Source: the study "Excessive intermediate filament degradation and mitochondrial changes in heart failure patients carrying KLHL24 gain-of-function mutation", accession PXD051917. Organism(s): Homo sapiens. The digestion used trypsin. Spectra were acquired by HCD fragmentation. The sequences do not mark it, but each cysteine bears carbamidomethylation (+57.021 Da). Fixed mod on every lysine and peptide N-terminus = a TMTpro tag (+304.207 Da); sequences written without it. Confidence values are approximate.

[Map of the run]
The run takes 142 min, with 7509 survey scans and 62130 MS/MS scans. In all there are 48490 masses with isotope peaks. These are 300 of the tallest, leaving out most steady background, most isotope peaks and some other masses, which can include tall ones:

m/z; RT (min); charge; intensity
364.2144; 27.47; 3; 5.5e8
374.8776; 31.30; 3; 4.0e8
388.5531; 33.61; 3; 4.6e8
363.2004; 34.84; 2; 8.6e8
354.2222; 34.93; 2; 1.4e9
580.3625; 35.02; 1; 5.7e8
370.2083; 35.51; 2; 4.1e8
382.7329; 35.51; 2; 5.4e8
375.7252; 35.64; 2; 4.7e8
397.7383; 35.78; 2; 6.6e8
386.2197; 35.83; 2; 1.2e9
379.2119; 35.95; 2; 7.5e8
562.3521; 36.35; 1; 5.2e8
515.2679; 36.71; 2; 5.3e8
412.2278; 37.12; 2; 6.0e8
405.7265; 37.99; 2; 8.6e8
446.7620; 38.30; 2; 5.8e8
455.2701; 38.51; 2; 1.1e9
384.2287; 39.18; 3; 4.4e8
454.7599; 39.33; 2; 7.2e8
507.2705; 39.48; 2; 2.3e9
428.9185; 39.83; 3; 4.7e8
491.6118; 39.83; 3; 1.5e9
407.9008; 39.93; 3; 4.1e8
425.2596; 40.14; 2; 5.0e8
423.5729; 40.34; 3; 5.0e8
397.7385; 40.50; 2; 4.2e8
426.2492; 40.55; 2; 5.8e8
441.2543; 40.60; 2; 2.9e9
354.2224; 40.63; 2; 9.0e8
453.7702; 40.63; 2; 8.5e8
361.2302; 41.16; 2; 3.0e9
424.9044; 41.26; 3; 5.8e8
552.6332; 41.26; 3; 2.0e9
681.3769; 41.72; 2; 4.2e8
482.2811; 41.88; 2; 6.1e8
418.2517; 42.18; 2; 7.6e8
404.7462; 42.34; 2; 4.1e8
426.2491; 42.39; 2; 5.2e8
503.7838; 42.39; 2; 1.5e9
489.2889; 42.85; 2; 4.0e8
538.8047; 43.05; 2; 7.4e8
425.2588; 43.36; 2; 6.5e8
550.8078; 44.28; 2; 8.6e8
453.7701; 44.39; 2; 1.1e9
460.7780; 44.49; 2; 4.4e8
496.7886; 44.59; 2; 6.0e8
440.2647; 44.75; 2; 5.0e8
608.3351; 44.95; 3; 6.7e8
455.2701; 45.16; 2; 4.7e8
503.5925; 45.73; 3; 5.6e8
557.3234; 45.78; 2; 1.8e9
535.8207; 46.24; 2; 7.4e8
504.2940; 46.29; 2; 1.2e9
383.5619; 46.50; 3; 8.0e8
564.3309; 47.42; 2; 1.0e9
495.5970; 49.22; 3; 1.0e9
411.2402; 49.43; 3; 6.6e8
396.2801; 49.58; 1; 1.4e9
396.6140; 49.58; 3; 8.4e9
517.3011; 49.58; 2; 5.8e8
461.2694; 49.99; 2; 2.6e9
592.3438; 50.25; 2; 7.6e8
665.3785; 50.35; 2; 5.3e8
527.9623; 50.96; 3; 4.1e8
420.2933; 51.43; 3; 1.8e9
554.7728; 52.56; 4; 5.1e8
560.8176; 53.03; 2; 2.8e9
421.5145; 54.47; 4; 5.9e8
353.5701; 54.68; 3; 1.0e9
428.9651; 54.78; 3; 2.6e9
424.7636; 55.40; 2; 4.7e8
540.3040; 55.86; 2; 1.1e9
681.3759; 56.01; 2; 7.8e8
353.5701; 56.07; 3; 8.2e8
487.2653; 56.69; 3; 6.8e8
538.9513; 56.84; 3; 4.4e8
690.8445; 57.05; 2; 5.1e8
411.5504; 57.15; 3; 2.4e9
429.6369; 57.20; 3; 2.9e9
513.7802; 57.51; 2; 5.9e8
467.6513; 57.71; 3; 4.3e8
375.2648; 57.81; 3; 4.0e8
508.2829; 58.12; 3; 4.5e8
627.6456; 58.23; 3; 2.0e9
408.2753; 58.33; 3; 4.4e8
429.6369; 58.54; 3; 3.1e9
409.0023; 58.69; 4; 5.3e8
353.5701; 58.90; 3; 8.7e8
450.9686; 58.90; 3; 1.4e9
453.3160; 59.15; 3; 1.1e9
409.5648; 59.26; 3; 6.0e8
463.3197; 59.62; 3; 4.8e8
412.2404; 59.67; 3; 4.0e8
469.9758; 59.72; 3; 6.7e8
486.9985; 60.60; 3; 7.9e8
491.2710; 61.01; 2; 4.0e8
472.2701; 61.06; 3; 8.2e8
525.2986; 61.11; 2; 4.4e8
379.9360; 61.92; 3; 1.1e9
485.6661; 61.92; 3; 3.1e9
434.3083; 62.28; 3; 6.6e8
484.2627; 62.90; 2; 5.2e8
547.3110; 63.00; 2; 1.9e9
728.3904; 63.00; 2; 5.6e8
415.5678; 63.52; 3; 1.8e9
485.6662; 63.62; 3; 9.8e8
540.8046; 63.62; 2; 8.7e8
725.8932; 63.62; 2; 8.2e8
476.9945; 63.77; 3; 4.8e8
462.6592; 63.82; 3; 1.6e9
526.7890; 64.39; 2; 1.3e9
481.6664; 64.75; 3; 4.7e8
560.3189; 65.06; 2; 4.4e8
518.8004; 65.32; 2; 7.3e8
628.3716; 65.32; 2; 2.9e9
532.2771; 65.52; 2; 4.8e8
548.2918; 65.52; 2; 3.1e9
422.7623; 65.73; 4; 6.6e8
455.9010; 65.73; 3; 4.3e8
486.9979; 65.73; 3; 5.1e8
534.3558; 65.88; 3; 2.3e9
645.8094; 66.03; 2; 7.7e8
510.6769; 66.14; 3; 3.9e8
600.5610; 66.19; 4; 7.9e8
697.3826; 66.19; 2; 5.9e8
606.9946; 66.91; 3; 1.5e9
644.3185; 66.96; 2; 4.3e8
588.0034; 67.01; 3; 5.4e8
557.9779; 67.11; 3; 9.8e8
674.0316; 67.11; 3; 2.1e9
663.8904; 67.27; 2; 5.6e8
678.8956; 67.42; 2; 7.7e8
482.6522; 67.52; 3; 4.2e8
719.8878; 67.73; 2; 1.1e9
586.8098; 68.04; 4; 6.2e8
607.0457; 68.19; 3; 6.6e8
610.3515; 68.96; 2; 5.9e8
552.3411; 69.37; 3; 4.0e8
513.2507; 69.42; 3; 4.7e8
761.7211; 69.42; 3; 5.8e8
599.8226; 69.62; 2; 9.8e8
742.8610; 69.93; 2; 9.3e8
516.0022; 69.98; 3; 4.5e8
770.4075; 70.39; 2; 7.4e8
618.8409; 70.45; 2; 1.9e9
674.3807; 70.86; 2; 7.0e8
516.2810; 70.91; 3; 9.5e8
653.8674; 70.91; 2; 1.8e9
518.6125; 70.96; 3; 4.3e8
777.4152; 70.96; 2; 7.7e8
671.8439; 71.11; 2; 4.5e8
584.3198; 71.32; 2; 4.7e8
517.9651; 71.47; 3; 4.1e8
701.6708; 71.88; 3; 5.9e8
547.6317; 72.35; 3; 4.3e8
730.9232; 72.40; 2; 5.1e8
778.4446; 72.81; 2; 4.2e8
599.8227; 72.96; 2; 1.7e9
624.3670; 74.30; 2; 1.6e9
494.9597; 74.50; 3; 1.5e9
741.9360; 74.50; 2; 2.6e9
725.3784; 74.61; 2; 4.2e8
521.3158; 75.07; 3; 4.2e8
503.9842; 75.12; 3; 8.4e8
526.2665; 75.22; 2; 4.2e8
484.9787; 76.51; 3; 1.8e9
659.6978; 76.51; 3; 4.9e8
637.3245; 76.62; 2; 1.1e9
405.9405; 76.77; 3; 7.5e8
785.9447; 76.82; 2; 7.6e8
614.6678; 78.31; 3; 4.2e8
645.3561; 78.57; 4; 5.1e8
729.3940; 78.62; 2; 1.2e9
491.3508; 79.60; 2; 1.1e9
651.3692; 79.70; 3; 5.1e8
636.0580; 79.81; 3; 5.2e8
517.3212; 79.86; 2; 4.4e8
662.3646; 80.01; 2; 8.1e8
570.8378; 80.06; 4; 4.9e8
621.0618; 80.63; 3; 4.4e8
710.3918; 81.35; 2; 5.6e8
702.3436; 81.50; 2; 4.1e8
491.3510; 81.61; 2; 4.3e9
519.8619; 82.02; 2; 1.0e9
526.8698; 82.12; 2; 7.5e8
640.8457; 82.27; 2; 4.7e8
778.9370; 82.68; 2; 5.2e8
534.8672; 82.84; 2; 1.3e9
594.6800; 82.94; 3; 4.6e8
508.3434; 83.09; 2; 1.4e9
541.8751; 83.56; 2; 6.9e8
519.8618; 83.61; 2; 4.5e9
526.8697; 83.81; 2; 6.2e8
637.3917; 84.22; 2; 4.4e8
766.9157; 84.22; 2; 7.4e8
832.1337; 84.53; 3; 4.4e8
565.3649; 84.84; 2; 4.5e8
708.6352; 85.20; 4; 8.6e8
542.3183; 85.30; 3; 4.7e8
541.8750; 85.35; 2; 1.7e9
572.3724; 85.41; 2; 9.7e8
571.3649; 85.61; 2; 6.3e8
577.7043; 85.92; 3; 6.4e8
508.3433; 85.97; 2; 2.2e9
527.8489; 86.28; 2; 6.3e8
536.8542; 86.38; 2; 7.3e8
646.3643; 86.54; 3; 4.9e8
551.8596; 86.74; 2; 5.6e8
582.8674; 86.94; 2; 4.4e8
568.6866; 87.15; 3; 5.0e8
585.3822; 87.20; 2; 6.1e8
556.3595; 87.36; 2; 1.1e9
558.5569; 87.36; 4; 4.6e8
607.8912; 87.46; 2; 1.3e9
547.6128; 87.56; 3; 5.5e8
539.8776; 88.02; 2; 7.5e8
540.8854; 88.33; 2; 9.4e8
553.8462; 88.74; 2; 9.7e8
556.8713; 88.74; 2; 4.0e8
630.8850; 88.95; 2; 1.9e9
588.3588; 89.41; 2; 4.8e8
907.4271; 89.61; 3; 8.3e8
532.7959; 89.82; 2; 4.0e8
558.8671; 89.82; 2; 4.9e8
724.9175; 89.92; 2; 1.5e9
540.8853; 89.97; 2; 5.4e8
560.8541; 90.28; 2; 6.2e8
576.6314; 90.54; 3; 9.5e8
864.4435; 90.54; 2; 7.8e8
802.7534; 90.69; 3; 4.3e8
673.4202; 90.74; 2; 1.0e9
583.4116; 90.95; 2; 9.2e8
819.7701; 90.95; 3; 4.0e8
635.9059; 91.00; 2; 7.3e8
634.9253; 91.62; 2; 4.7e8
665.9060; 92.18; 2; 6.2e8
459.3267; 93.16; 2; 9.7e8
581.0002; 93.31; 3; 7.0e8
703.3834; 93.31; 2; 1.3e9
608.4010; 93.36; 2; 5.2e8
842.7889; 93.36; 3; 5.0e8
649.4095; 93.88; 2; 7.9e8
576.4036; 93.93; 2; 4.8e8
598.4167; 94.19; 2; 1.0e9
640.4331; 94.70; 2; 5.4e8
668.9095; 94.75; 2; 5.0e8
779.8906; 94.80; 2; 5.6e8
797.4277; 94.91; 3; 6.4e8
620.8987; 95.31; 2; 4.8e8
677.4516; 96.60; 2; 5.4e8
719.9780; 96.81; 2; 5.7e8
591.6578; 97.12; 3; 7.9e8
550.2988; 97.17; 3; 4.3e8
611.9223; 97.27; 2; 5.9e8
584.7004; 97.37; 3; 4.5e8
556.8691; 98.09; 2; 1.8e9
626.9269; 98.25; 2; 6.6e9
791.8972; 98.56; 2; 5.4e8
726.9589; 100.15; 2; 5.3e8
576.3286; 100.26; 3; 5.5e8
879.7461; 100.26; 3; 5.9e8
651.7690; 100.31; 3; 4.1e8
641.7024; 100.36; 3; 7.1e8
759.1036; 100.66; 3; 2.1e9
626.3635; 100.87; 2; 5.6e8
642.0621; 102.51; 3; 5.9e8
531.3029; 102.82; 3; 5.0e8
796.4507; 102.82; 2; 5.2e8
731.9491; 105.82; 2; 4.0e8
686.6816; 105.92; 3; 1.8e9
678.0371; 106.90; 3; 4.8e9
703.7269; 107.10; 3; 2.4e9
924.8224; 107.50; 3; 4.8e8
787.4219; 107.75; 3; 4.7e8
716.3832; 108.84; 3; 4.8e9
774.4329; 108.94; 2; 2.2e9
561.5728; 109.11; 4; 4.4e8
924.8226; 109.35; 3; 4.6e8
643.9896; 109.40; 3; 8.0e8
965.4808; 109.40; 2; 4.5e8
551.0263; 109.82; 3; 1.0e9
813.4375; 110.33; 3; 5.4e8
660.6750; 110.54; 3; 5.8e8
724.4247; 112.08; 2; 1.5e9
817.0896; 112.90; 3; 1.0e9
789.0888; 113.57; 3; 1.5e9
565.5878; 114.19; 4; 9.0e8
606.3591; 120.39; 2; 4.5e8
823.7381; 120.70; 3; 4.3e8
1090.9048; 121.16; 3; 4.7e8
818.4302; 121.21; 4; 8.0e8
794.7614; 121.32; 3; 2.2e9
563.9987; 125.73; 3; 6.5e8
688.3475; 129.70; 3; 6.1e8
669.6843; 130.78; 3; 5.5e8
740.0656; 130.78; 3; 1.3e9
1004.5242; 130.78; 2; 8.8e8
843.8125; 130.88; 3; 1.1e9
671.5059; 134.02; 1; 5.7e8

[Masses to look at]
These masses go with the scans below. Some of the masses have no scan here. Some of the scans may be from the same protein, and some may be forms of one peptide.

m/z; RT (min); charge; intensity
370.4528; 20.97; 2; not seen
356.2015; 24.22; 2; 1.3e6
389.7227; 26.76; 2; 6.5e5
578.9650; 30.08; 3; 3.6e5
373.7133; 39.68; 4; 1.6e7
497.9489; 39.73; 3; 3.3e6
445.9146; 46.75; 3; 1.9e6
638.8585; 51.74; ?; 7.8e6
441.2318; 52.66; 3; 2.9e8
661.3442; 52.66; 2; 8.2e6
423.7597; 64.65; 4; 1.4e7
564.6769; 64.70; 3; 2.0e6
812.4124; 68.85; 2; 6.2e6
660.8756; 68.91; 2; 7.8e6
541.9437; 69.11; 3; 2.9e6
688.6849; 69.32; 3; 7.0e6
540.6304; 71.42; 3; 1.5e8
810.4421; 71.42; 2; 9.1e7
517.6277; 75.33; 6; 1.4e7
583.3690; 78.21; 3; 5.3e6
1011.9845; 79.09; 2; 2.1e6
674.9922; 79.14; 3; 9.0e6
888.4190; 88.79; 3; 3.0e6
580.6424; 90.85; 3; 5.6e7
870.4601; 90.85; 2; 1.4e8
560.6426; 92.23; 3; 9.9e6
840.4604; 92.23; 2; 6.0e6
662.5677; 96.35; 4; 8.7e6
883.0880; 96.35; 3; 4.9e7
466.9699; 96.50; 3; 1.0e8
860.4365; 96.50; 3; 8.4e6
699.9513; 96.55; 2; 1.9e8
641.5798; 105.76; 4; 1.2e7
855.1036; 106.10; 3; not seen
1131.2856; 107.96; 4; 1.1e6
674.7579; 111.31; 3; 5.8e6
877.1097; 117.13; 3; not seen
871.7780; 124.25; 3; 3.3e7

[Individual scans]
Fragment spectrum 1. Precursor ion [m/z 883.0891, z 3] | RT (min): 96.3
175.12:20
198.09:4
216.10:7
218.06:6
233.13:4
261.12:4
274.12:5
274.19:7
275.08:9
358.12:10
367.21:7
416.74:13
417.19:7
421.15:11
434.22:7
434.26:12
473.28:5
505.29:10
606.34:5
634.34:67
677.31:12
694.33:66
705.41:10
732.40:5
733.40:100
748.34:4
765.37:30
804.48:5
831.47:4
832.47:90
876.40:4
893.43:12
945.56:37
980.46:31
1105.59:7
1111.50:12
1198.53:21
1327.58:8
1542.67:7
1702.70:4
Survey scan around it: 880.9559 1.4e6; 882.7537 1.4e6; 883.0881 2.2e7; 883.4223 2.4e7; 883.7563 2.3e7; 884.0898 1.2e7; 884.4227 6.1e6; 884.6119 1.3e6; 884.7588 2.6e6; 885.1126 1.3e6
Peptide call: EAEVVLCGGTESMSQAPYCVR
Posterior probability: 99%
Alternative assignments: none
Protein: 3-ketoacyl-CoA thiolase, mitochondrial (ACAA2, P42765)
Fragment assignments: y1 = 175.12, y2 = 274.19, y3 = 434.22, y5 = 694.33, y6 = 765.37, y7 = 893.43, y8 = 980.46, y9 = 1111.50, y10 = 1198.53, y11 = 1327.58, y14 = 1542.67, y15 = 1702.70, b1 = 434.26, b2 = 505.29, b3 = 634.34, b4 = 733.40, b5 = 832.47, b6 = 945.56, b7 = 1105.59, y3-NH3 = 417.19, y5-NH3 = 677.31, y6-NH3 = 748.34, y7-NH3 = 876.40, a3 = 606.34, a4 = 705.41, a5 = 804.48, internal SQ-H2O = 198.09, internal SQ = 216.10, internal CG = 218.06, internal PY-CO = 233.13, internal PY = 261.12, internal LC = 274.12, internal CGG = 275.08, internal PYC = 421.15

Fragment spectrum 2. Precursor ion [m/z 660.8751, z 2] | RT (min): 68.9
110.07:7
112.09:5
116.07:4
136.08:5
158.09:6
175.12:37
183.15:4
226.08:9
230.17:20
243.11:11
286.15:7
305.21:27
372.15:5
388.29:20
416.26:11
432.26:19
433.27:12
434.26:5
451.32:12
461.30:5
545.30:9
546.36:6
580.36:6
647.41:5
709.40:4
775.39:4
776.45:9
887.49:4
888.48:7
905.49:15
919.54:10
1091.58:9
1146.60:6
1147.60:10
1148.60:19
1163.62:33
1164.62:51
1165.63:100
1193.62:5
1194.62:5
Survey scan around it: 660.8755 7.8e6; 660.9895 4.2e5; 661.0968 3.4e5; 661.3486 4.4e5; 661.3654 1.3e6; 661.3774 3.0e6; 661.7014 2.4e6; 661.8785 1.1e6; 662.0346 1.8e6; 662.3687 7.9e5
Peptide call: QLTEEIQR
Posterior probability: 99%
Alternative assignments: none
Protein: Legumain (LGMN, Q99538)
Fragment assignments: y1 = 175.12, y3 = 416.26, y4 = 545.30, y6 = 775.39, y7 = 888.48, b1 = 433.27, b2 = 546.36, b3 = 647.41, b4 = 776.45, b5 = 905.49, y1-NH3 = 158.09, y2-NH3 = 286.15, imm R-NH3 = 112.09, tag ion = 305.21

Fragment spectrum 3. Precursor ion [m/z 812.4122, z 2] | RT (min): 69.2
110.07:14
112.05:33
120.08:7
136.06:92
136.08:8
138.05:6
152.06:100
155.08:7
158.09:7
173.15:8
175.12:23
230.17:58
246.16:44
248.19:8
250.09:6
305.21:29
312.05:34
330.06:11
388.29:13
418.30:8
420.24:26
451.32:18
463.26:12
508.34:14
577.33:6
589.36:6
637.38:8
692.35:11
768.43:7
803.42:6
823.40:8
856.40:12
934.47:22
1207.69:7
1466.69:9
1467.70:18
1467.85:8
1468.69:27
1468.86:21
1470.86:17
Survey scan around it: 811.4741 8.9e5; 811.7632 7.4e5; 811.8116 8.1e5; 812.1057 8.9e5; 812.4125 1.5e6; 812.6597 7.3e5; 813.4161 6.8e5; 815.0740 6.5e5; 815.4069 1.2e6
Peptide call: DYSGEMEGK
Posterior probability: 90%
Alternative assignments: none
Protein: Dyslexia-associated protein KIAA0319-like protein (KIAA0319L, Q8IZA0)
Fragment assignments: y1 = 451.32, y2 = 508.34, y3 = 637.38, y4 = 768.43, b1 = 420.24, b5 = 856.40, imm Y = 136.08, tag ion = 305.21

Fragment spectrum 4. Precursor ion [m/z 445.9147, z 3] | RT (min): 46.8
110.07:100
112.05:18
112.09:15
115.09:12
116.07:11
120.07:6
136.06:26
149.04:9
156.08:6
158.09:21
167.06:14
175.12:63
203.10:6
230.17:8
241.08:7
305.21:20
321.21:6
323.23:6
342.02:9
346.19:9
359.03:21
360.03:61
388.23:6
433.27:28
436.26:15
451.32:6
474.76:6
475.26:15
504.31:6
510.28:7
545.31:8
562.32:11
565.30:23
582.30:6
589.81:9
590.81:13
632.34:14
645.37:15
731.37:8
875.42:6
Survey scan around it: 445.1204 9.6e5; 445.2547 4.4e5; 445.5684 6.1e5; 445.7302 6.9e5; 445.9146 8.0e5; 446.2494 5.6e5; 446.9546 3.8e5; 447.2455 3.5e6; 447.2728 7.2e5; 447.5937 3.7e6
Peptide call: RDDGLSAAAR
Posterior probability: 99%
Alternative assignments: none
Protein: Small EDRK-rich factor 2 (SERF2, P84101)
Fragment assignments: y1 = 175.12, y4 = 388.23, y5 = 475.26, y7 = 645.37, y9 = 875.42, b3^2+ = 346.19, b6^2+ = 474.76, b7^2+ = 510.28, y1-NH3 = 158.09, b4-NH3 = 731.37, imm R-NH3 = 112.09, tag ion = 305.21

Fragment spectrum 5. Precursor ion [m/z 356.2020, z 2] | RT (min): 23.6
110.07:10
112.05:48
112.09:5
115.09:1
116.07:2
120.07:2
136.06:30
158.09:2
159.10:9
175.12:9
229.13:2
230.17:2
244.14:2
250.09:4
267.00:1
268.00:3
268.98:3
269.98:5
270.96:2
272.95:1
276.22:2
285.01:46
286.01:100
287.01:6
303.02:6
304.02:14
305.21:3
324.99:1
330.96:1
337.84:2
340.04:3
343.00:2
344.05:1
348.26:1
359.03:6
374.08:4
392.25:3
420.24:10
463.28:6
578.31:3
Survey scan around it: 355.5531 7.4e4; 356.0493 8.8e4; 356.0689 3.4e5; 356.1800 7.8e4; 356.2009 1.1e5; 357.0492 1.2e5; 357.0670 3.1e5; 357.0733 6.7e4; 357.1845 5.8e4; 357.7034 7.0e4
Peptide call: no reliable match

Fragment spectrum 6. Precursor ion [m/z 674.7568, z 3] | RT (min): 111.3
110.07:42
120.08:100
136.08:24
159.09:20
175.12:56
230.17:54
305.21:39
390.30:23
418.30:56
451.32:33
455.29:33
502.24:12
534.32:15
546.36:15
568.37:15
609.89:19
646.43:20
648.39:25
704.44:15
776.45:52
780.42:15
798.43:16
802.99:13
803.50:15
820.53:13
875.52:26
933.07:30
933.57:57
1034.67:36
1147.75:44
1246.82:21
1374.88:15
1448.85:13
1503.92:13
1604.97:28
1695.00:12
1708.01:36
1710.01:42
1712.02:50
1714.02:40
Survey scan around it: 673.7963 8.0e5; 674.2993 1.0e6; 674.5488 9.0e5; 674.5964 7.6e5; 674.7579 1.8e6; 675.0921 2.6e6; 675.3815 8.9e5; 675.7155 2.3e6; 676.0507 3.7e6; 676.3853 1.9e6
Peptide call: ITEQVLTLVNKR
Posterior probability: 99%
Alternative assignments: none
Protein: Dolichyl-diphosphooligosaccharide--protein glycosyltransferase subunit 1 (RPN1, P04843)
Fragment assignments: y1 = 175.12, y4 = 820.53, y6 = 1034.67, y7 = 1147.75, y8 = 1246.82, y9 = 1374.88, y10 = 1503.92, y11 = 1604.97, y11^2+ = 802.99, b1 = 418.30, b3 = 648.39, b4 = 776.45, b5 = 875.52, y3-NH3 = 704.44, a1 = 390.30, tag ion = 305.21

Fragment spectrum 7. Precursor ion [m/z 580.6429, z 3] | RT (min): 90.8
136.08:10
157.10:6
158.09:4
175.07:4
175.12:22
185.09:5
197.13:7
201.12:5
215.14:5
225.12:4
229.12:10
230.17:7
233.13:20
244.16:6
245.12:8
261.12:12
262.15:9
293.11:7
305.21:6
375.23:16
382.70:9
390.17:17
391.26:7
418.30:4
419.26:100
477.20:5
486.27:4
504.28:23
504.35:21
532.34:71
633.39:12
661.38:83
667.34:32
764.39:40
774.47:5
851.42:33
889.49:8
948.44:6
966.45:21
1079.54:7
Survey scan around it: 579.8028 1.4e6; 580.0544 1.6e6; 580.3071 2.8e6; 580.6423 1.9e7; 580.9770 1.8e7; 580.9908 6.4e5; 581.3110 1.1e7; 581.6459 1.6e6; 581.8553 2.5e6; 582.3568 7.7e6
Peptide call: NIEIDSPYEISR
Posterior probability: 99%
Alternative assignments: none
Protein: Dolichyl-diphosphooligosaccharide--protein glycosyltransferase subunit 1 (RPN1, P04843)
Fragment assignments: y1 = 175.12, y2 = 262.15, y3 = 375.23, y4 = 504.28, y5 = 667.34, y6 = 764.39, y6^2+ = 382.70, y7 = 851.42, y8 = 966.45, y9 = 1079.54, b1 = 419.26, b2 = 532.34, b3 = 661.38, b4 = 774.47, b5 = 889.49, y1-NH3 = 158.09, y2-NH3 = 245.12, y4-H2O = 486.27, y8-H2O = 948.44, a1 = 391.26, a2 = 504.35, a3 = 633.39, internal SP-CO = 157.10, internal SP = 185.09, internal IS = 201.12, internal ID = 229.12, internal PY-CO = 233.13, internal PY = 261.12, internal YE = 293.11, internal PYE = 390.17, internal SPYE = 477.20, imm Y = 136.08, tag ion = 305.21

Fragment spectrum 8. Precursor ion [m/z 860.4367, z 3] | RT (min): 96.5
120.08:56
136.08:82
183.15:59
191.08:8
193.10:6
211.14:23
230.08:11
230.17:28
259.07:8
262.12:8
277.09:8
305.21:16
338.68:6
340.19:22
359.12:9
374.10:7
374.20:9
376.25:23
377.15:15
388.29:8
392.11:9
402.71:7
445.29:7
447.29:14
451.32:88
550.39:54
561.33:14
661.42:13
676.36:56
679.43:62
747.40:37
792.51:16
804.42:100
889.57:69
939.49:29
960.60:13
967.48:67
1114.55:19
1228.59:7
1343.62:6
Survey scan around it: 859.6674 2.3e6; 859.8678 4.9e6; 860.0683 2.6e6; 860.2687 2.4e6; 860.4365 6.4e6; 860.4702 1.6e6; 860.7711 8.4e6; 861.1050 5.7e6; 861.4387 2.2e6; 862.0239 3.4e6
Peptide call: AANDAGYFNDEM[+15.9949]APIEVK
Posterior probability: 99%
Alternative assignments: none
Protein: 3-ketoacyl-CoA thiolase, mitochondrial (ACAA2, P42765)
Fragment assignments: y1 = 451.32, y2 = 550.39, y3 = 679.43, y4 = 792.51, y5 = 889.57, y5^2+ = 445.29, y6 = 960.60, b1 = 376.25, b2 = 447.29, b3 = 561.33, b4 = 676.36, b5 = 747.40, b6 = 804.42, b7 = 967.48, b8 = 1114.55, b9 = 1228.59, b10 = 1343.62, y3-H2O = 661.42, a7 = 939.49, internal PI-CO = 183.15, internal PI = 211.14, internal ND = 230.08, internal EM[+15.9949]-H2O = 259.07, internal FN = 262.12, internal EM[+15.9949] = 277.09, internal PIE = 340.19, internal NDE = 359.12, internal DEM[+15.9949]-H2O = 374.10, internal FND = 377.15, internal DEM[+15.9949] = 392.11, imm F = 120.08, imm Y = 136.08, tag ion = 305.21

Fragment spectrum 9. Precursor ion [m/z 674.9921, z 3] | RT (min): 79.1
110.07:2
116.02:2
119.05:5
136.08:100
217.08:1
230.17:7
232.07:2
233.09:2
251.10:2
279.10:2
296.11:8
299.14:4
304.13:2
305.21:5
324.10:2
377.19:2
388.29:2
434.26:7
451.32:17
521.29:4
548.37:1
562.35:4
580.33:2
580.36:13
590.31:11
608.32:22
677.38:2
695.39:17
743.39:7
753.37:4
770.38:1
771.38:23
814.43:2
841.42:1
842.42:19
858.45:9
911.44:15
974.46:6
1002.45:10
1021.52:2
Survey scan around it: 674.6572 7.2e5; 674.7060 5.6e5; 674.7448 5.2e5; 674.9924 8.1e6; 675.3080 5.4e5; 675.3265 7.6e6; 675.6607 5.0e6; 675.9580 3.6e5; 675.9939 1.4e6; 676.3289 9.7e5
Peptide call: ESSYACYYDEK
Posterior probability: 99%
Alternative assignments: none
Protein: Legumain (LGMN, Q99538)
Fragment assignments: y1 = 451.32, y2 = 580.36, y3 = 695.39, y4 = 858.45, y5 = 1021.52, b1 = 434.26, b2 = 521.29, b3 = 608.32, b4 = 771.38, b5 = 842.42, b6 = 1002.45, y2-H2O = 562.35, y3-H2O = 677.38, y4-NH3 = 841.42, b3-H2O = 590.31, b4-H2O = 753.37, a3 = 580.33, a4 = 743.39, a5 = 814.43, a6 = 974.46, internal AC = 232.07, internal SY-H2O = 233.09, internal SY = 251.10, internal YD = 279.10, internal CY-CO = 296.11, internal CY = 324.10, imm Y = 136.08, tag ion = 305.21

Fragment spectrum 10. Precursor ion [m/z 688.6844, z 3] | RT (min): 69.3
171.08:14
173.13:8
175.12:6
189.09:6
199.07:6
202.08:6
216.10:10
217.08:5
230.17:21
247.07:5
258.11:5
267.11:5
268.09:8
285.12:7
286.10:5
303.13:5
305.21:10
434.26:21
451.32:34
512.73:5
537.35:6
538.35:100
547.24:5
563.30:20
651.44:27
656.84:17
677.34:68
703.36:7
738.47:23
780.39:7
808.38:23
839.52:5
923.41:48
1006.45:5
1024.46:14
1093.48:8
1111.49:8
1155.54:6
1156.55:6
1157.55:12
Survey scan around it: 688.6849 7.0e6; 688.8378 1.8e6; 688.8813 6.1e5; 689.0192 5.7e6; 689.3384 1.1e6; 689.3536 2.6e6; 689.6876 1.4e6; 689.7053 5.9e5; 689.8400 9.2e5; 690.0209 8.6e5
Peptide call: EENMDTSNTSISK
Posterior probability: 99%
Alternative assignments: none
Protein: La-related protein 7 (LARP7, Q4G0J3)
Fragment assignments: y1 = 451.32, y2 = 538.35, y3 = 651.44, y4 = 738.47, y5 = 839.52, b1 = 434.26, b2 = 563.30, b3 = 677.34, b4 = 808.38, b5 = 923.41, b6 = 1024.46, b7 = 1111.49, b6-H2O = 1006.45, b7-H2O = 1093.48, a4 = 780.39, internal TS-H2O = 171.08, internal TS = 189.09, internal DT-H2O = 199.07, internal SN = 202.08, internal NT = 216.10, internal DT = 217.08, internal MD = 247.07, internal TSN-H2O = 285.12, internal TSN = 303.13, tag ion = 305.21

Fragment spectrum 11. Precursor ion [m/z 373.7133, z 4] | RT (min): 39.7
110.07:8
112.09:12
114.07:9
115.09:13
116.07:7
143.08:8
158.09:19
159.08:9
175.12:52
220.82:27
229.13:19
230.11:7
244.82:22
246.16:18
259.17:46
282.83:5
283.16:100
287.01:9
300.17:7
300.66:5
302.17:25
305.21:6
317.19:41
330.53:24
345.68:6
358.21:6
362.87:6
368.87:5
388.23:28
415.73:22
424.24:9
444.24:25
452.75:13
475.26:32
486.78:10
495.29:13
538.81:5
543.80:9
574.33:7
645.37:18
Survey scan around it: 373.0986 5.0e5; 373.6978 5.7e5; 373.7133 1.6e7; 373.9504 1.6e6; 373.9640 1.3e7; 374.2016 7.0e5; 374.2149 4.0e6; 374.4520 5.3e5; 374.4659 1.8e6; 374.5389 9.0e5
Against scan 4, the neutral mass is about 156.10 Da heavier. The peaks in common include that scan's y1, y4, y5 and y7. Shifted by that mass, divided by the ion's charge: that scan's b3^2+ to 424.24 (b4^2+ here).
Peptide call: RRDDGLSAAAR
Posterior probability: 99%
Alternative assignments: none
Protein: Small EDRK-rich factor 2 (SERF2, P84101)
Fragment assignments: y1 = 175.12, y2 = 246.16, y3 = 317.19, y4 = 388.23, y5 = 475.26, y7 = 645.37, b3^3+ = 244.82, b4^2+ = 424.24, b4^3+ = 283.16, b5^2+ = 452.75, b5^3+ = 302.17, b7^3+ = 368.87, y1-NH3 = 158.09, y2-NH3 = 229.13, y3-NH3 = 300.17, b3-NH3^2+ = 358.21, b4-NH3^2+ = 415.73, b5-NH3^2+ = 444.24, b7-H2O^2+ = 543.80, internal AA-CO = 115.09, internal AA = 143.08, internal SA = 159.08, internal SAA = 230.11, imm R-NH3 = 112.09, tag ion = 305.21

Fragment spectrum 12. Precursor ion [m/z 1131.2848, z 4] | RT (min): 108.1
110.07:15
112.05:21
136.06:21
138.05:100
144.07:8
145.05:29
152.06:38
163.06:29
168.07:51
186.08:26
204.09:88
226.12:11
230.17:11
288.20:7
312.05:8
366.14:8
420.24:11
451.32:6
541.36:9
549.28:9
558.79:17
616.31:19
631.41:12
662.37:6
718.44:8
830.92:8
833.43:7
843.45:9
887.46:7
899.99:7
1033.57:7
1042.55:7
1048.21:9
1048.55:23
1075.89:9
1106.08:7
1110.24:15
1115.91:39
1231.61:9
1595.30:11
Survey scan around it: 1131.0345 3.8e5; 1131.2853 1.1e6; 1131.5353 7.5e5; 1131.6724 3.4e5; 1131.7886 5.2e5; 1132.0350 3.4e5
Peptide call: DEIGN[+1378.4757]VSTSHLLILDDSVEMEIRPR selected as M+1
Posterior probability: 90%
Alternative assignments: none
Protein: Dolichyl-diphosphooligosaccharide--protein glycosyltransferase subunit 1 (RPN1, P04843)
Fragment assignments: y4 = 541.36, y9^2+ = 558.79, y10 = 1231.61, y10^2+ = 616.31, y14^2+ = 843.45, y15^2+ = 899.99, y19^2+ = 1106.08, b1 = 420.24, b2 = 549.28, b3 = 662.37, b5 = 833.43, b17-H2O^2+ = 1048.55, HexNAc fragment oxonium = 138.05, HexNAc fragment oxonium = 144.07, HexNAc-2H2O oxonium = 168.07, HexNAc-H2O oxonium = 186.08, HexNAc oxonium = 204.09, HexHexNAc oxonium = 366.14, Y0^3+ = 1048.21, Y1^3+ = 1115.91, imm H = 110.07

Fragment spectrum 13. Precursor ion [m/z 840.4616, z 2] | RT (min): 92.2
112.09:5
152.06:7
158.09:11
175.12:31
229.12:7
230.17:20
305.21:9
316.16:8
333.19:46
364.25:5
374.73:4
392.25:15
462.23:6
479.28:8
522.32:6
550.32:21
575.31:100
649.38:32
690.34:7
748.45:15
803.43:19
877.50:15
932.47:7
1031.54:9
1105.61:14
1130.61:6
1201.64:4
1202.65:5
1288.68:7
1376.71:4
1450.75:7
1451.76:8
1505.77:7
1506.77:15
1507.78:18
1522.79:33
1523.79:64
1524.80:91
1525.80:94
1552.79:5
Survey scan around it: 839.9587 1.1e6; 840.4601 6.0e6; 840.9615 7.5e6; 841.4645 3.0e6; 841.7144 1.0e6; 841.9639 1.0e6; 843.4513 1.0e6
Peptide call: SSAVVELDLEGTR
Posterior probability: 99%
Alternative assignments: none
Protein: La-related protein 7 (LARP7, Q4G0J3)
Fragment assignments: y1 = 175.12, y3 = 333.19, y4 = 462.23, y5 = 575.31, y6 = 690.34, y7 = 803.43, y8 = 932.47, y9 = 1031.54, y10 = 1130.61, y11 = 1201.64, y12 = 1288.68, b1 = 392.25, b2 = 479.28, b3 = 550.32, b4 = 649.38, b5 = 748.45, b6 = 877.50, b8 = 1105.61, y1-NH3 = 158.09, y3-NH3 = 316.16, a1 = 364.25, a3 = 522.32, internal VE = 229.12, imm R-NH3 = 112.09, tag ion = 305.21, y11 isotope = 1202.65

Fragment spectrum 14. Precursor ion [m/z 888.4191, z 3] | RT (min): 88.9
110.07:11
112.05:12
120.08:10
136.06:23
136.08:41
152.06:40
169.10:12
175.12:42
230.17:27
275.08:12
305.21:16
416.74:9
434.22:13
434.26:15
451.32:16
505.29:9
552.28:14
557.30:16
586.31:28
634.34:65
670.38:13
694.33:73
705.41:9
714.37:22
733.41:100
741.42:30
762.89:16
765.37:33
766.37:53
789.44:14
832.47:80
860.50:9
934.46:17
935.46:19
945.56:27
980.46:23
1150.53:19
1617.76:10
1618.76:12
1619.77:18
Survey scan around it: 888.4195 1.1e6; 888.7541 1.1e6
Relative to scan 1, the neutral mass is about 15.99 Da heavier. Shared peaks include that scan's b4, b5, b6, y1, y3, y5, y6 and y8.
Peptide call: EAEVVLCGGTESM[+15.9949]SQAPYCVR
Posterior probability: 99%
Alternative assignments: none
Protein: 3-ketoacyl-CoA thiolase, mitochondrial (ACAA2, P42765)
Fragment assignments: y1 = 175.12, y3 = 434.22, y5 = 694.33, y6 = 765.37, y8 = 980.46, b1 = 434.26, b2 = 505.29, b3 = 634.34, b4 = 733.41, b5 = 832.47, b6 = 945.56, y10-CH4SO = 1150.53, a4 = 705.41, internal AP = 169.10, internal CGG = 275.08, imm Y = 136.08, tag ion = 305.21

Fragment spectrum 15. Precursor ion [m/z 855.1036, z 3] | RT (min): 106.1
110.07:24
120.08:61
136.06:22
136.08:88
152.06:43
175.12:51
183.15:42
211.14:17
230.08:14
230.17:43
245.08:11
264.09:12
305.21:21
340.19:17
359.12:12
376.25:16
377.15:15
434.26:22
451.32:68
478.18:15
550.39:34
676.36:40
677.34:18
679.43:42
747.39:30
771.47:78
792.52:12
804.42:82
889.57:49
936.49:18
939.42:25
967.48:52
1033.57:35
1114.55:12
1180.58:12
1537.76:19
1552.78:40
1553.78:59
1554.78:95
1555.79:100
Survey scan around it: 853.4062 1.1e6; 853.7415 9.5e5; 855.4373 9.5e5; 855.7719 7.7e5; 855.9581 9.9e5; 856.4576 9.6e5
Against scan 8, the neutral mass is about 16.00 Da lighter. Recurring here: that scan's b6, b7, b8, y1, y2, y3, y4 and y5.
Peptide call: AANDAGYFNDEMAPIEVK
Posterior probability: 99%
Alternative assignments: none
Protein: 3-ketoacyl-CoA thiolase, mitochondrial (ACAA2, P42765)
Fragment assignments: y1 = 451.32, y2 = 550.39, y3 = 679.43, y4 = 792.52, y5 = 889.57, b1 = 376.25, b4 = 676.36, b5 = 747.39, b6 = 804.42, b7 = 967.48, b8 = 1114.55, internal PI-CO = 183.15, internal PI = 211.14, internal ND = 230.08, internal DE = 245.08, internal PIE = 340.19, internal NDE = 359.12, internal FND = 377.15, imm F = 120.08, imm Y = 136.08, tag ion = 305.21

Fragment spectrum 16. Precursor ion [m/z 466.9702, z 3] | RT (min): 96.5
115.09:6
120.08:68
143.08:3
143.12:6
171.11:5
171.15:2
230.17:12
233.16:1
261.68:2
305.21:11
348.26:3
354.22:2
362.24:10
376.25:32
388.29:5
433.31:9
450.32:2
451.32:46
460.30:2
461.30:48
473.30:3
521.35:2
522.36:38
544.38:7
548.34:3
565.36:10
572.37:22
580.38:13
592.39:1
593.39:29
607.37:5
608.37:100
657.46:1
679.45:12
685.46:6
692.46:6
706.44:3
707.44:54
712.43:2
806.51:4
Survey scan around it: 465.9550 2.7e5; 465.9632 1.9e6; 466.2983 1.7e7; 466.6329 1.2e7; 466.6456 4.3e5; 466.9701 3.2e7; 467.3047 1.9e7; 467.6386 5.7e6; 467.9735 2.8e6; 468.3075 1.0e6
Peptide call: GVFVVAAK
Posterior probability: 99%
Alternative assignments: none
Protein: 3-ketoacyl-CoA thiolase, mitochondrial (ACAA2, P42765)
Fragment assignments: y1 = 451.32, y2 = 522.36, y2^2+ = 261.68, y3 = 593.39, y4 = 692.46, b1 = 362.24, b2 = 461.30, b3 = 608.37, b4 = 707.44, b5 = 806.51, a2 = 433.31, a3 = 580.38, a4 = 679.45, internal AA-CO = 115.09, internal AA = 143.08, internal VA-CO = 143.12, internal VA = 171.11, imm F = 120.08, tag ion = 305.21

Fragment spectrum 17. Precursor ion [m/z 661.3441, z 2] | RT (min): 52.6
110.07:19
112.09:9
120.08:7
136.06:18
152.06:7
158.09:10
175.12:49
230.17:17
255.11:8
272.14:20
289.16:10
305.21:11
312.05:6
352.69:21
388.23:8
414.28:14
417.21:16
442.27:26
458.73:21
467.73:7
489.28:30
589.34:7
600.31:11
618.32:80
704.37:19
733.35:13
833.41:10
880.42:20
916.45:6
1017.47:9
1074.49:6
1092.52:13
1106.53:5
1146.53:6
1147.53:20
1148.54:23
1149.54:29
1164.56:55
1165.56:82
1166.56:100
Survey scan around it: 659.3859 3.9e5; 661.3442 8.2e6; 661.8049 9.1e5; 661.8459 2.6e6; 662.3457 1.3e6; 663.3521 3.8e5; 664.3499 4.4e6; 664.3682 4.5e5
Peptide call: HFDETVNR
Posterior probability: 99%
Alternative assignments: none
Protein: Dolichyl-diphosphooligosaccharide--protein glycosyltransferase subunit 1 (RPN1, P04843)
Fragment assignments: y1 = 175.12, y2 = 289.16, y3 = 388.23, y4 = 489.28, y5 = 618.32, y6 = 733.35, y7 = 880.42, b1 = 442.27, b2 = 589.34, b3 = 704.37, b4 = 833.41, b4^2+ = 417.21, b5^2+ = 467.73, y1-NH3 = 158.09, y2-NH3 = 272.14, y5-H2O = 600.31, b5-H2O = 916.45, b5-H2O^2+ = 458.73, a1 = 414.28, imm H = 110.07, imm R-NH3 = 112.09, imm F = 120.08, tag ion = 305.21

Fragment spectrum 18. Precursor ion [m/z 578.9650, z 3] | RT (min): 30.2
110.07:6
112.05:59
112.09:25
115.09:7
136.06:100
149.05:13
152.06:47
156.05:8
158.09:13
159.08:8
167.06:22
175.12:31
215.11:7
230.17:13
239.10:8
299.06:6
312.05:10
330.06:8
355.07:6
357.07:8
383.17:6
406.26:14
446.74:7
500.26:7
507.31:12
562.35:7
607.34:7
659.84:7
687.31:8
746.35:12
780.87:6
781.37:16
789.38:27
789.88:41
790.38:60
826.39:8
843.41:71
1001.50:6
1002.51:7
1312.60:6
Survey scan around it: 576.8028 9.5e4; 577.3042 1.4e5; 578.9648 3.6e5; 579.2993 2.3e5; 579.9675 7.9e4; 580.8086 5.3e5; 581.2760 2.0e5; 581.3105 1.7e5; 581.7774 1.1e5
Peptide call: TSNERPGSGQGQGR
Posterior probability: 99%
Alternative assignments: none
Protein: Smad nuclear-interacting protein 1 (SNIP1, Q8TAD8)
Fragment assignments: y1 = 175.12, y8 = 746.35, y9 = 843.41, y10^2+ = 500.26, b1 = 406.26, b3 = 607.34, b5^2+ = 446.74, b10^2+ = 659.84, y1-NH3 = 158.09, y2-NH3 = 215.11, y9-NH3 = 826.39, y13-NH3 = 1312.60, imm R-NH3 = 112.09

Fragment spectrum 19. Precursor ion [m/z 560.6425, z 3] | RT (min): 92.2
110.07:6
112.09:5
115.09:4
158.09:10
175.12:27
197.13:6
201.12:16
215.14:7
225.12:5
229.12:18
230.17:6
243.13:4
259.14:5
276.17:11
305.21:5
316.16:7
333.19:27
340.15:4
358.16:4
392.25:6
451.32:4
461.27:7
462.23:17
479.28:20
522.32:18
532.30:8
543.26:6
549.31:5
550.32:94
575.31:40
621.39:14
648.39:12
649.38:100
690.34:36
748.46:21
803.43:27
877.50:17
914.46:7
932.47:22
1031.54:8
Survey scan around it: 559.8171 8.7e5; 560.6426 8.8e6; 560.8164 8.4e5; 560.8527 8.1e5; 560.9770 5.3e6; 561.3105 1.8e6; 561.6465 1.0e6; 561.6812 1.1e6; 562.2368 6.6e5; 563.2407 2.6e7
The same neutral mass as scan 13, in a different charge state and at about the same time. The peaks in common include that scan's y1, y3, y4, y5, y6, y7, y8 and y9.
Peptide call: SSAVVELDLEGTR
Posterior probability: 99%
Alternative assignments: none
Protein: La-related protein 7 (LARP7, Q4G0J3)
Fragment assignments: y1 = 175.12, y2 = 276.17, y3 = 333.19, y4 = 462.23, y5 = 575.31, y6 = 690.34, y7 = 803.43, y8 = 932.47, y9 = 1031.54, b1 = 392.25, b2 = 479.28, b3 = 550.32, b4 = 649.38, b5 = 748.46, b6 = 877.50, y1-NH3 = 158.09, y2-NH3 = 259.14, y3-NH3 = 316.16, y8-H2O = 914.46, b2-H2O = 461.27, b3-H2O = 532.30, a3 = 522.32, a4 = 621.39, internal VE-CO = 201.12, internal EL-CO = 215.14, internal EL-H2O = 225.12, internal VE = 229.12, internal EL = 243.13, internal ELD-H2O = 340.15, internal ELD = 358.16, imm R-NH3 = 112.09, tag ion = 305.21

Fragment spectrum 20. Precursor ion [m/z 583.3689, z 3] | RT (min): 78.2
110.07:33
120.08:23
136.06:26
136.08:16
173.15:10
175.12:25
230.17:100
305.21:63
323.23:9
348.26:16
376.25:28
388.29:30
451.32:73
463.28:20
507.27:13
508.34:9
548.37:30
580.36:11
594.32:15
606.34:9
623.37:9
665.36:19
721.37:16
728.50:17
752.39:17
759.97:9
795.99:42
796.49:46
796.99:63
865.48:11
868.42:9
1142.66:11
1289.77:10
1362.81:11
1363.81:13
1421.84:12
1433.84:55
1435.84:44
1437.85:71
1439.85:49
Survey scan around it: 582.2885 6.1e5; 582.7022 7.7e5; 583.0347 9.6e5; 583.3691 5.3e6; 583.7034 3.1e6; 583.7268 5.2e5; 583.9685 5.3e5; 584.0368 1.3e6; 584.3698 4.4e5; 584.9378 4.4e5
Peptide call: ASMASLKK
Posterior probability: 99%
Alternative assignments: none
Protein: La-related protein 7 (LARP7, Q4G0J3)
Fragment assignments: y1 = 451.32, b1 = 376.25, b2 = 463.28, b3 = 594.32, b4 = 665.36, b5 = 752.39, b6 = 865.48, a1 = 348.26, tag ion = 305.21

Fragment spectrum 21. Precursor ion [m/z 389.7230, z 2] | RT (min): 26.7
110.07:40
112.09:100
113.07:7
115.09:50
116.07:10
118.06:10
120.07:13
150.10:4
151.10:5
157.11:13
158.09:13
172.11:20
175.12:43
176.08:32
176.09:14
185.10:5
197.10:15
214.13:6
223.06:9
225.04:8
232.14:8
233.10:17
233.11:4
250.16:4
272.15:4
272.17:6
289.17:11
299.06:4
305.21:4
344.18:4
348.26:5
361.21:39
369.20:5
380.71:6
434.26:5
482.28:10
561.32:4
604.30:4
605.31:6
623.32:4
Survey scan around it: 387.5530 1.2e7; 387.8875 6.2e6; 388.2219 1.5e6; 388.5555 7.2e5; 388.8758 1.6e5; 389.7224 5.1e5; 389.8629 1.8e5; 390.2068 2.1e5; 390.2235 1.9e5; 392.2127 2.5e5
Peptide call: unknown

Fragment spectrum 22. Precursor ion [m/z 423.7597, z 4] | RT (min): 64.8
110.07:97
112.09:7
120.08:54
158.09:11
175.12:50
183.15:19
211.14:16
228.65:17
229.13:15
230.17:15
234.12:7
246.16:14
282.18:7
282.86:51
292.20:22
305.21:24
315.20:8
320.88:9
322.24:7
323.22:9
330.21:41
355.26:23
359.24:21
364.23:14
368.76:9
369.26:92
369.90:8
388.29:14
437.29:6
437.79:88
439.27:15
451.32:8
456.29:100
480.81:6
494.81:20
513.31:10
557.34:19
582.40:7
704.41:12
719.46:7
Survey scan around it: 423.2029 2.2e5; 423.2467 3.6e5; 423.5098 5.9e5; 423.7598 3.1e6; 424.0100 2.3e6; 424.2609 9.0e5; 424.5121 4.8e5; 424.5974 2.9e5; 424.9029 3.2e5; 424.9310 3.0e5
Peptide call: KHNFTPLAR
Posterior probability: 99%
Alternative assignments: none
Protein: 3-ketoacyl-CoA thiolase, mitochondrial (ACAA2, P42765)
Fragment assignments: y1 = 175.12, y2 = 246.16, y3 = 359.24, y4 = 456.29, y4^2+ = 228.65, y5 = 557.34, y6 = 704.41, b1^2+ = 369.26, b2^2+ = 437.79, b2^3+ = 292.20, b3^2+ = 494.81, b3^3+ = 330.21, y1-NH3 = 158.09, y2-NH3 = 229.13, y4-NH3 = 439.27, internal PL-CO = 183.15, internal PL = 211.14, internal PLA = 282.18, imm H = 110.07, imm R-NH3 = 112.09, imm F = 120.08, tag ion = 305.21

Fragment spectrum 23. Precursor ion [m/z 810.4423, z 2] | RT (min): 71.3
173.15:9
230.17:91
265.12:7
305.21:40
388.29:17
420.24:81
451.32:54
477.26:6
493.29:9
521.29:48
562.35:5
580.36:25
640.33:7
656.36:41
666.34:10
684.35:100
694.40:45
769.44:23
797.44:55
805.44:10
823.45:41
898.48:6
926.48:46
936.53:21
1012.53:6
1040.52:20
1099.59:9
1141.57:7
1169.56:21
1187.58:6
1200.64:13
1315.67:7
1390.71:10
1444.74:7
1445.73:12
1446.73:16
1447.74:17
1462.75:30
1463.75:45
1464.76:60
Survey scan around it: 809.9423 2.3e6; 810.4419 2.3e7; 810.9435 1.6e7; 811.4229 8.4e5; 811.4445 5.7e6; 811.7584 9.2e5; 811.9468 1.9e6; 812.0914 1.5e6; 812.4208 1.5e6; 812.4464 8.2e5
Peptide call: DTYIENEK
Posterior probability: 99%
Alternative assignments: none
Protein: Dolichyl-diphosphooligosaccharide--protein glycosyltransferase subunit 1 (RPN1, P04843)
Fragment assignments: y1 = 451.32, y2 = 580.36, y3 = 694.40, y4 = 823.45, y5 = 936.53, y6 = 1099.59, y7 = 1200.64, b1 = 420.24, b2 = 521.29, b3 = 684.35, b4 = 797.44, b5 = 926.48, b6 = 1040.52, b7 = 1169.56, y2-H2O = 562.35, y4-H2O = 805.44, b3-H2O = 666.34, a2 = 493.29, a3 = 656.36, a4 = 769.44, a5 = 898.48, a6 = 1012.53, a7 = 1141.57, internal TY = 265.12, tag ion = 305.21

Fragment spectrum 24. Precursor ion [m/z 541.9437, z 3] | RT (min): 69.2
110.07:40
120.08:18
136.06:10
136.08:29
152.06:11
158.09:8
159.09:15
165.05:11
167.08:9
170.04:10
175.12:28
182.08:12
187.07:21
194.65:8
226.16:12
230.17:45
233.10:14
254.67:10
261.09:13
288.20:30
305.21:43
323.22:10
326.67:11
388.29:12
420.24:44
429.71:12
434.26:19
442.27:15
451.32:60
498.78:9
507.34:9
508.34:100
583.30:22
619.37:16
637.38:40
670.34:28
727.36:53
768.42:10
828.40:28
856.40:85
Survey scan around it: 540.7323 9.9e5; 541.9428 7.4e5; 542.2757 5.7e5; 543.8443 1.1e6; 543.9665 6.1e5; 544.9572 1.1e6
Same neutral mass as scan 3, at another charge and at about the same time. Shared peaks include scan 3's b1, b5, y1, y2, y3 and y4.
Peptide call: DYSGEMEGK
Posterior probability: 99%
Alternative assignments: none
Protein: Dyslexia-associated protein KIAA0319-like protein (KIAA0319L, Q8IZA0)
Fragment assignments: y1 = 451.32, y1^2+ = 226.16, y2 = 508.34, y2^2+ = 254.67, y3 = 637.38, y4 = 768.42, b1 = 420.24, b2 = 583.30, b3 = 670.34, b4 = 727.36, b5 = 856.40, y3-H2O = 619.37, a5 = 828.40, internal GE = 187.07, internal EM-CO = 233.10, internal EM = 261.09, imm Y = 136.08, tag ion = 305.21

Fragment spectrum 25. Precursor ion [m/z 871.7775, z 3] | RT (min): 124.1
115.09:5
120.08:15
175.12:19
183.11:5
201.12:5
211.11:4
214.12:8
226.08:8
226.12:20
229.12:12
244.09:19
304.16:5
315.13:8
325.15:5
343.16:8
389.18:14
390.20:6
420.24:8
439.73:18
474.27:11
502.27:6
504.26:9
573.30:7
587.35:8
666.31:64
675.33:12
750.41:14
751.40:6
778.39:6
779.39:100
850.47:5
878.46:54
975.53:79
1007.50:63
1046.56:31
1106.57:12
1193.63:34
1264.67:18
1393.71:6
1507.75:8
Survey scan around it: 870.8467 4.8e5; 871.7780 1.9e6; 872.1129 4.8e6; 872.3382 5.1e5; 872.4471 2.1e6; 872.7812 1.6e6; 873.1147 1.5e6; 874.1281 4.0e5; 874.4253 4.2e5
Peptide call: DMDLVEVNEAFAPQYLAVER
Posterior probability: 99%
Alternative assignments: none
Protein: 3-ketoacyl-CoA thiolase, mitochondrial (ACAA2, P42765)
Fragment assignments: y1 = 175.12, y2 = 304.16, y4 = 474.27, y5 = 587.35, y6 = 750.41, y8 = 975.53, y9 = 1046.56, y10 = 1193.63, y11 = 1264.67, y12 = 1393.71, y13 = 1507.75, b1 = 420.24, b3 = 666.31, b4 = 779.39, b5 = 878.46, b6 = 1007.50, b7 = 1106.57, a4 = 751.40, a5 = 850.47, internal DL-CO = 201.12, internal VN = 214.12, internal NE-H2O = 226.08, internal PQ = 226.12, internal DL = 229.12, internal NE = 244.09, internal NEA = 315.13, internal EVN-H2O = 325.15, internal EVN = 343.16, internal PQY = 389.18, internal PQYL = 502.27, internal PQYLA = 573.30, imm F = 120.08

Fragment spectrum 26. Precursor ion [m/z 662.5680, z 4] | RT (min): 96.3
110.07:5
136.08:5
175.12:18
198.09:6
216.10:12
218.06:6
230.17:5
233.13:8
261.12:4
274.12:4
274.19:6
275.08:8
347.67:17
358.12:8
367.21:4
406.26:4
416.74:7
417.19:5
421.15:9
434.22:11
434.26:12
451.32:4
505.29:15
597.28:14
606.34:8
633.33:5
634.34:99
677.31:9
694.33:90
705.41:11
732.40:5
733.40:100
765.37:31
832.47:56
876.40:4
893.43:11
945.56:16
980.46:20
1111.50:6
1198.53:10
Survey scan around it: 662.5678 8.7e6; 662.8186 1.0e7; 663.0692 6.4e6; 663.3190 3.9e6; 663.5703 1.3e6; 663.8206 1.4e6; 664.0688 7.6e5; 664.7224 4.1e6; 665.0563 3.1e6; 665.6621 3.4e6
Same neutral mass as scan 1, at another charge and at about the same time. Recurring here: scan 1's y2, y3, y5, y6, y7, y8, y9 and y10.
Peptide call: EAEVVLCGGTESMSQAPYCVR
Posterior probability: 99%
Alternative assignments: none
Protein: 3-ketoacyl-CoA thiolase, mitochondrial (ACAA2, P42765)
Fragment assignments: y1 = 175.12, y2 = 274.19, y3 = 434.22, y4 = 597.28, y5 = 694.33, y5^2+ = 347.67, y6 = 765.37, y7 = 893.43, y8 = 980.46, y9 = 1111.50, y10 = 1198.53, b1 = 434.26, b2 = 505.29, b3 = 634.34, b4 = 733.40, b5 = 832.47, b6 = 945.56, y3-NH3 = 417.19, y5-NH3 = 677.31, y7-NH3 = 876.40, a1 = 406.26, a3 = 606.34, a4 = 705.41, internal SQ-H2O = 198.09, internal SQ = 216.10, internal CG = 218.06, internal PY-CO = 233.13, internal PY = 261.12, internal LC = 274.12, internal CGG = 275.08, internal PYC = 421.15, imm Y = 136.08

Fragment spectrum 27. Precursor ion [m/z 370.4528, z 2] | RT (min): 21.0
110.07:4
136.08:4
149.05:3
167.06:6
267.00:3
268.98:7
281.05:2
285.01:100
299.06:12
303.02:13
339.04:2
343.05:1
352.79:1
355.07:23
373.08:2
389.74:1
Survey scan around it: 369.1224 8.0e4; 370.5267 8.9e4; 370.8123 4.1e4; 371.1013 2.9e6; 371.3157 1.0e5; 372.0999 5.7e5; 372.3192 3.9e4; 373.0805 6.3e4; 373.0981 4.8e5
Peptide call: unassigned

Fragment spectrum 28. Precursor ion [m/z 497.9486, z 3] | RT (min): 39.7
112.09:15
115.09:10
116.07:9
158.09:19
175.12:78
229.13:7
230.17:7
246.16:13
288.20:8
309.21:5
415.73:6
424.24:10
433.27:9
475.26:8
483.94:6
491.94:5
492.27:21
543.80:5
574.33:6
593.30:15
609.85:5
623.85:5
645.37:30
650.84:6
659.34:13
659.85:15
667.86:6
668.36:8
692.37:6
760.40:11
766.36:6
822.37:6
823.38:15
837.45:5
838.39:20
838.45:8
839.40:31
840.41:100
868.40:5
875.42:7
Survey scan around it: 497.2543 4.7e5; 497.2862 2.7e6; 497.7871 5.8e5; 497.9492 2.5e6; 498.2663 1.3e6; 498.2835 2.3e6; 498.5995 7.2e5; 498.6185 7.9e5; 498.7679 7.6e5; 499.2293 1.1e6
The same neutral mass as scan 11, in a different charge state and at about the same time. The peaks in common include scan 11's b4^2+, y1, y2, y5 and y7.
Peptide call: RRDDGLSAAAR
Posterior probability: 99%
Alternative assignments: none
Protein: Small EDRK-rich factor 2 (SERF2, P84101)
Fragment assignments: y1 = 175.12, y2 = 246.16, y5 = 475.26, y7 = 645.37, y8 = 760.40, y9 = 875.42, b2^2+ = 309.21, b4^2+ = 424.24, b9^2+ = 623.85, y1-NH3 = 158.09, y2-NH3 = 229.13, b4-NH3^2+ = 415.73, b7-H2O^2+ = 543.80, prec-H2O^3+ = 491.94, prec-NH3^3+ = 492.27, imm R-NH3 = 112.09

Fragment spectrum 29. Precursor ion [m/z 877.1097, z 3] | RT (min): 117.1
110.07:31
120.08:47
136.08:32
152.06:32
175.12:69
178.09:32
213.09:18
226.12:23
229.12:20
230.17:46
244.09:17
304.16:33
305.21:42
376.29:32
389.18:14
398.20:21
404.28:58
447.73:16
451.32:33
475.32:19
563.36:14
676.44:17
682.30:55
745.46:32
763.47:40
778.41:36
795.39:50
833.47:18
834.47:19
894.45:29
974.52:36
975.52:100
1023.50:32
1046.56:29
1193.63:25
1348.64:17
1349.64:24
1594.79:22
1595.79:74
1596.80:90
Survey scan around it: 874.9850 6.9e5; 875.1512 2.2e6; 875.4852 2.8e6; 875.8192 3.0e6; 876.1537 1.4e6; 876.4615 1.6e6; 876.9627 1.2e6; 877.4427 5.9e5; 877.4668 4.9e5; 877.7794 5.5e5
Compared with scan 25, this peptide measures about 16.00 Da heavier. Recurring here: that scan's y1, y2, y8, y9 and y10. Moved by the same mass: scan 25's b3 to 682.30, b4 to 795.39, b5 to 894.45, b6 to 1023.50.
Peptide call: DM[+15.9949]DLVEVNEAFAPQYLAVER
Posterior probability: 90%
Alternative assignments: none
Protein: 3-ketoacyl-CoA thiolase, mitochondrial (ACAA2, P42765)
Fragment assignments: y1 = 175.12, y2 = 304.16, y8 = 975.52, y9 = 1046.56, y10 = 1193.63, y17^2+ = 974.52, b3 = 682.30, b4 = 795.39, b5 = 894.45, b6 = 1023.50, internal PQY = 389.18, imm F = 120.08, imm Y = 136.08, tag ion = 305.21

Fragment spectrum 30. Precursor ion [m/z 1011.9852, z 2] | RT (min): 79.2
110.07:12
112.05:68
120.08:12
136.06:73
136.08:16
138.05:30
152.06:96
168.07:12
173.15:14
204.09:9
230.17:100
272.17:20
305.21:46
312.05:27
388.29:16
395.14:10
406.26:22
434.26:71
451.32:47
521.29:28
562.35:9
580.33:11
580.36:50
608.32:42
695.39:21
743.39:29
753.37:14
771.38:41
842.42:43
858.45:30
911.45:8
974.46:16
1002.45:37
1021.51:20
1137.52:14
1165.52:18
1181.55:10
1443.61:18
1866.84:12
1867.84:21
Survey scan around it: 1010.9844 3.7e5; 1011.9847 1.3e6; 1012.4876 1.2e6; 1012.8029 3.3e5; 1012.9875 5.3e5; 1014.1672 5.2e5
The same neutral mass as scan 9, at another charge and at about the same time. The peaks in common include scan 9's b4, b5, b6, y1, y2, y3, y4 and y5.
Peptide call: ESSYACYYDEK
Posterior probability: 99%
Alternative assignments: none
Protein: Legumain (LGMN, Q99538)
Fragment assignments: y1 = 451.32, y2 = 580.36, y3 = 695.39, y4 = 858.45, y5 = 1021.51, y6 = 1181.55, b1 = 434.26, b2 = 521.29, b3 = 608.32, b4 = 771.38, b5 = 842.42, b6 = 1002.45, b7 = 1165.52, b9 = 1443.61, y2-H2O = 562.35, b4-H2O = 753.37, a1 = 406.26, a3 = 580.33, a4 = 743.39, a6 = 974.46, a7 = 1137.52, internal YAC = 395.14, imm Y = 136.08, tag ion = 305.21

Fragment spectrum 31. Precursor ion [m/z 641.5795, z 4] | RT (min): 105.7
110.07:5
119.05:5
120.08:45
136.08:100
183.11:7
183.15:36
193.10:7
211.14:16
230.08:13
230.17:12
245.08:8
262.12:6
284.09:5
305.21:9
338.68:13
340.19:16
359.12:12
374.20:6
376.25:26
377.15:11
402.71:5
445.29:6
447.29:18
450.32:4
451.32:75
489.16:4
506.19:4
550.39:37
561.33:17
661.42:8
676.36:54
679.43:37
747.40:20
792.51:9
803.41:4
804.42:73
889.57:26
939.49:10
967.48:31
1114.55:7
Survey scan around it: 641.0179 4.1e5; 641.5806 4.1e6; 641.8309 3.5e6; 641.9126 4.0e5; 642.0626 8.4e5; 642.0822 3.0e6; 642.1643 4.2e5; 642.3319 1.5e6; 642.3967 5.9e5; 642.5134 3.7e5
The same neutral mass as scan 15, at another charge and at about the same time. Recurring here: that scan's b6, b7, b8, y1, y2, y3, y4 and y5.
Peptide call: AANDAGYFNDEMAPIEVK
Posterior probability: 99%
Alternative assignments: none
Protein: 3-ketoacyl-CoA thiolase, mitochondrial (ACAA2, P42765)
Fragment assignments: y1 = 451.32, y2 = 550.39, y3 = 679.43, y4 = 792.51, y5 = 889.57, y5^2+ = 445.29, b1 = 376.25, b2 = 447.29, b3 = 561.33, b4 = 676.36, b5 = 747.40, b6 = 804.42, b7 = 967.48, b8 = 1114.55, y3-H2O = 661.42, a7 = 939.49, internal PI-CO = 183.15, internal PI = 211.14, internal ND = 230.08, internal DE = 245.08, internal FN = 262.12, internal PIE = 340.19, internal NDE = 359.12, internal FND = 377.15, internal FNDE = 506.19, imm F = 120.08, imm Y = 136.08, tag ion = 305.21

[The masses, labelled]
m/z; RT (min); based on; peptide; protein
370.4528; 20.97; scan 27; unassigned; -
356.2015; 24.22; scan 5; unassigned; -
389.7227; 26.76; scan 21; unassigned; -
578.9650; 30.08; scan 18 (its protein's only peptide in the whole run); TSNERPGSGQGQGR; SNIP1 (rests on one peptide)
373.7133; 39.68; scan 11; RRDDGLSAAAR; SERF2
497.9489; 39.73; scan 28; RRDDGLSAAAR; SERF2
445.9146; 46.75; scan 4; RDDGLSAAAR; SERF2
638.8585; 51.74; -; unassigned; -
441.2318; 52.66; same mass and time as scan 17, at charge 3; HFDETVNR; RPN1
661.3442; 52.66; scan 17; HFDETVNR; RPN1
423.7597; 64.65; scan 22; KHNFTPLAR; ACAA2
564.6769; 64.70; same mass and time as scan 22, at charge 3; KHNFTPLAR; ACAA2
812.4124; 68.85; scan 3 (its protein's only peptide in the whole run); DYSGEMEGK; KIAA0319L (rests on one peptide)
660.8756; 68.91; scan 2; QLTEEIQR; LGMN
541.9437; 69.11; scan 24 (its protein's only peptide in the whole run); DYSGEMEGK; KIAA0319L (rests on one peptide)
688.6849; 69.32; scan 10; EENMDTSNTSISK; LARP7
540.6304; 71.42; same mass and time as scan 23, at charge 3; DTYIENEK; RPN1
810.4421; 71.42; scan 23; DTYIENEK; RPN1
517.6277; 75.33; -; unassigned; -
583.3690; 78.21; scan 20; ASMASLKK; LARP7
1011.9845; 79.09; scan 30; ESSYACYYDEK; LGMN
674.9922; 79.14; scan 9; ESSYACYYDEK; LGMN
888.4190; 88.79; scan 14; EAEVVLCGGTESM[+15.9949]SQAPYCVR; ACAA2
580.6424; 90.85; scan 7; NIEIDSPYEISR; RPN1
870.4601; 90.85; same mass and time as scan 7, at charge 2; NIEIDSPYEISR; RPN1
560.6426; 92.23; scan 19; SSAVVELDLEGTR; LARP7
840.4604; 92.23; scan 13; SSAVVELDLEGTR; LARP7
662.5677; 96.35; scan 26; EAEVVLCGGTESMSQAPYCVR; ACAA2
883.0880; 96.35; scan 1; EAEVVLCGGTESMSQAPYCVR; ACAA2
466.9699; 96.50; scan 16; GVFVVAAK; ACAA2
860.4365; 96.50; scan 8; AANDAGYFNDEM[+15.9949]APIEVK; ACAA2
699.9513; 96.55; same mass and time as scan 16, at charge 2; GVFVVAAK; ACAA2
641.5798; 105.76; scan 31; AANDAGYFNDEMAPIEVK; ACAA2
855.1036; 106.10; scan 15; AANDAGYFNDEMAPIEVK; ACAA2
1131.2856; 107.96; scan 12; DEIGN[+1378.4757]VSTSHLLILDDSVEMEIRPR selected as M+1; RPN1
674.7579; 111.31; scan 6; ITEQVLTLVNKR; RPN1
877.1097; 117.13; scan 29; DM[+15.9949]DLVEVNEAFAPQYLAVER; ACAA2
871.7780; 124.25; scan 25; DMDLVEVNEAFAPQYLAVER; ACAA2

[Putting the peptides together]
- Scans 1, 8, 14, 15, 16, 22, 25, 26, 29 and 31: 5 peptides of 3-ketoacyl-CoA thiolase, mitochondrial (ACAA2, P42765). These scans cover residues 6-13, 110-130, 192-209, 270-278 and 313-332 of its 397 residues.
- Scans 2, 9 and 30: 2 peptides of Legumain (LGMN, Q99538). These scans cover residues 214-224 and 330-337 of its 433 residues.
- Scans 4, 11 and 28: 2 peptides of Small EDRK-rich factor 2 (SERF2, P84101). These scans cover residues 26-36 of its 59 residues.
- Scans 6, 7, 12, 17 and 23: 5 peptides of Dolichyl-diphosphooligosaccharide--protein glycosyltransferase subunit 1 (RPN1, P04843). These scans cover residues 295-319, 380-391, 478-489, 495-502 and 580-587 of its 607 residues.
- Scans 10, 13, 19 and 20: 3 peptides of La-related protein 7 (LARP7, Q4G0J3). These scans cover residues 96-108, 238-250 and 397-404 of its 582 residues.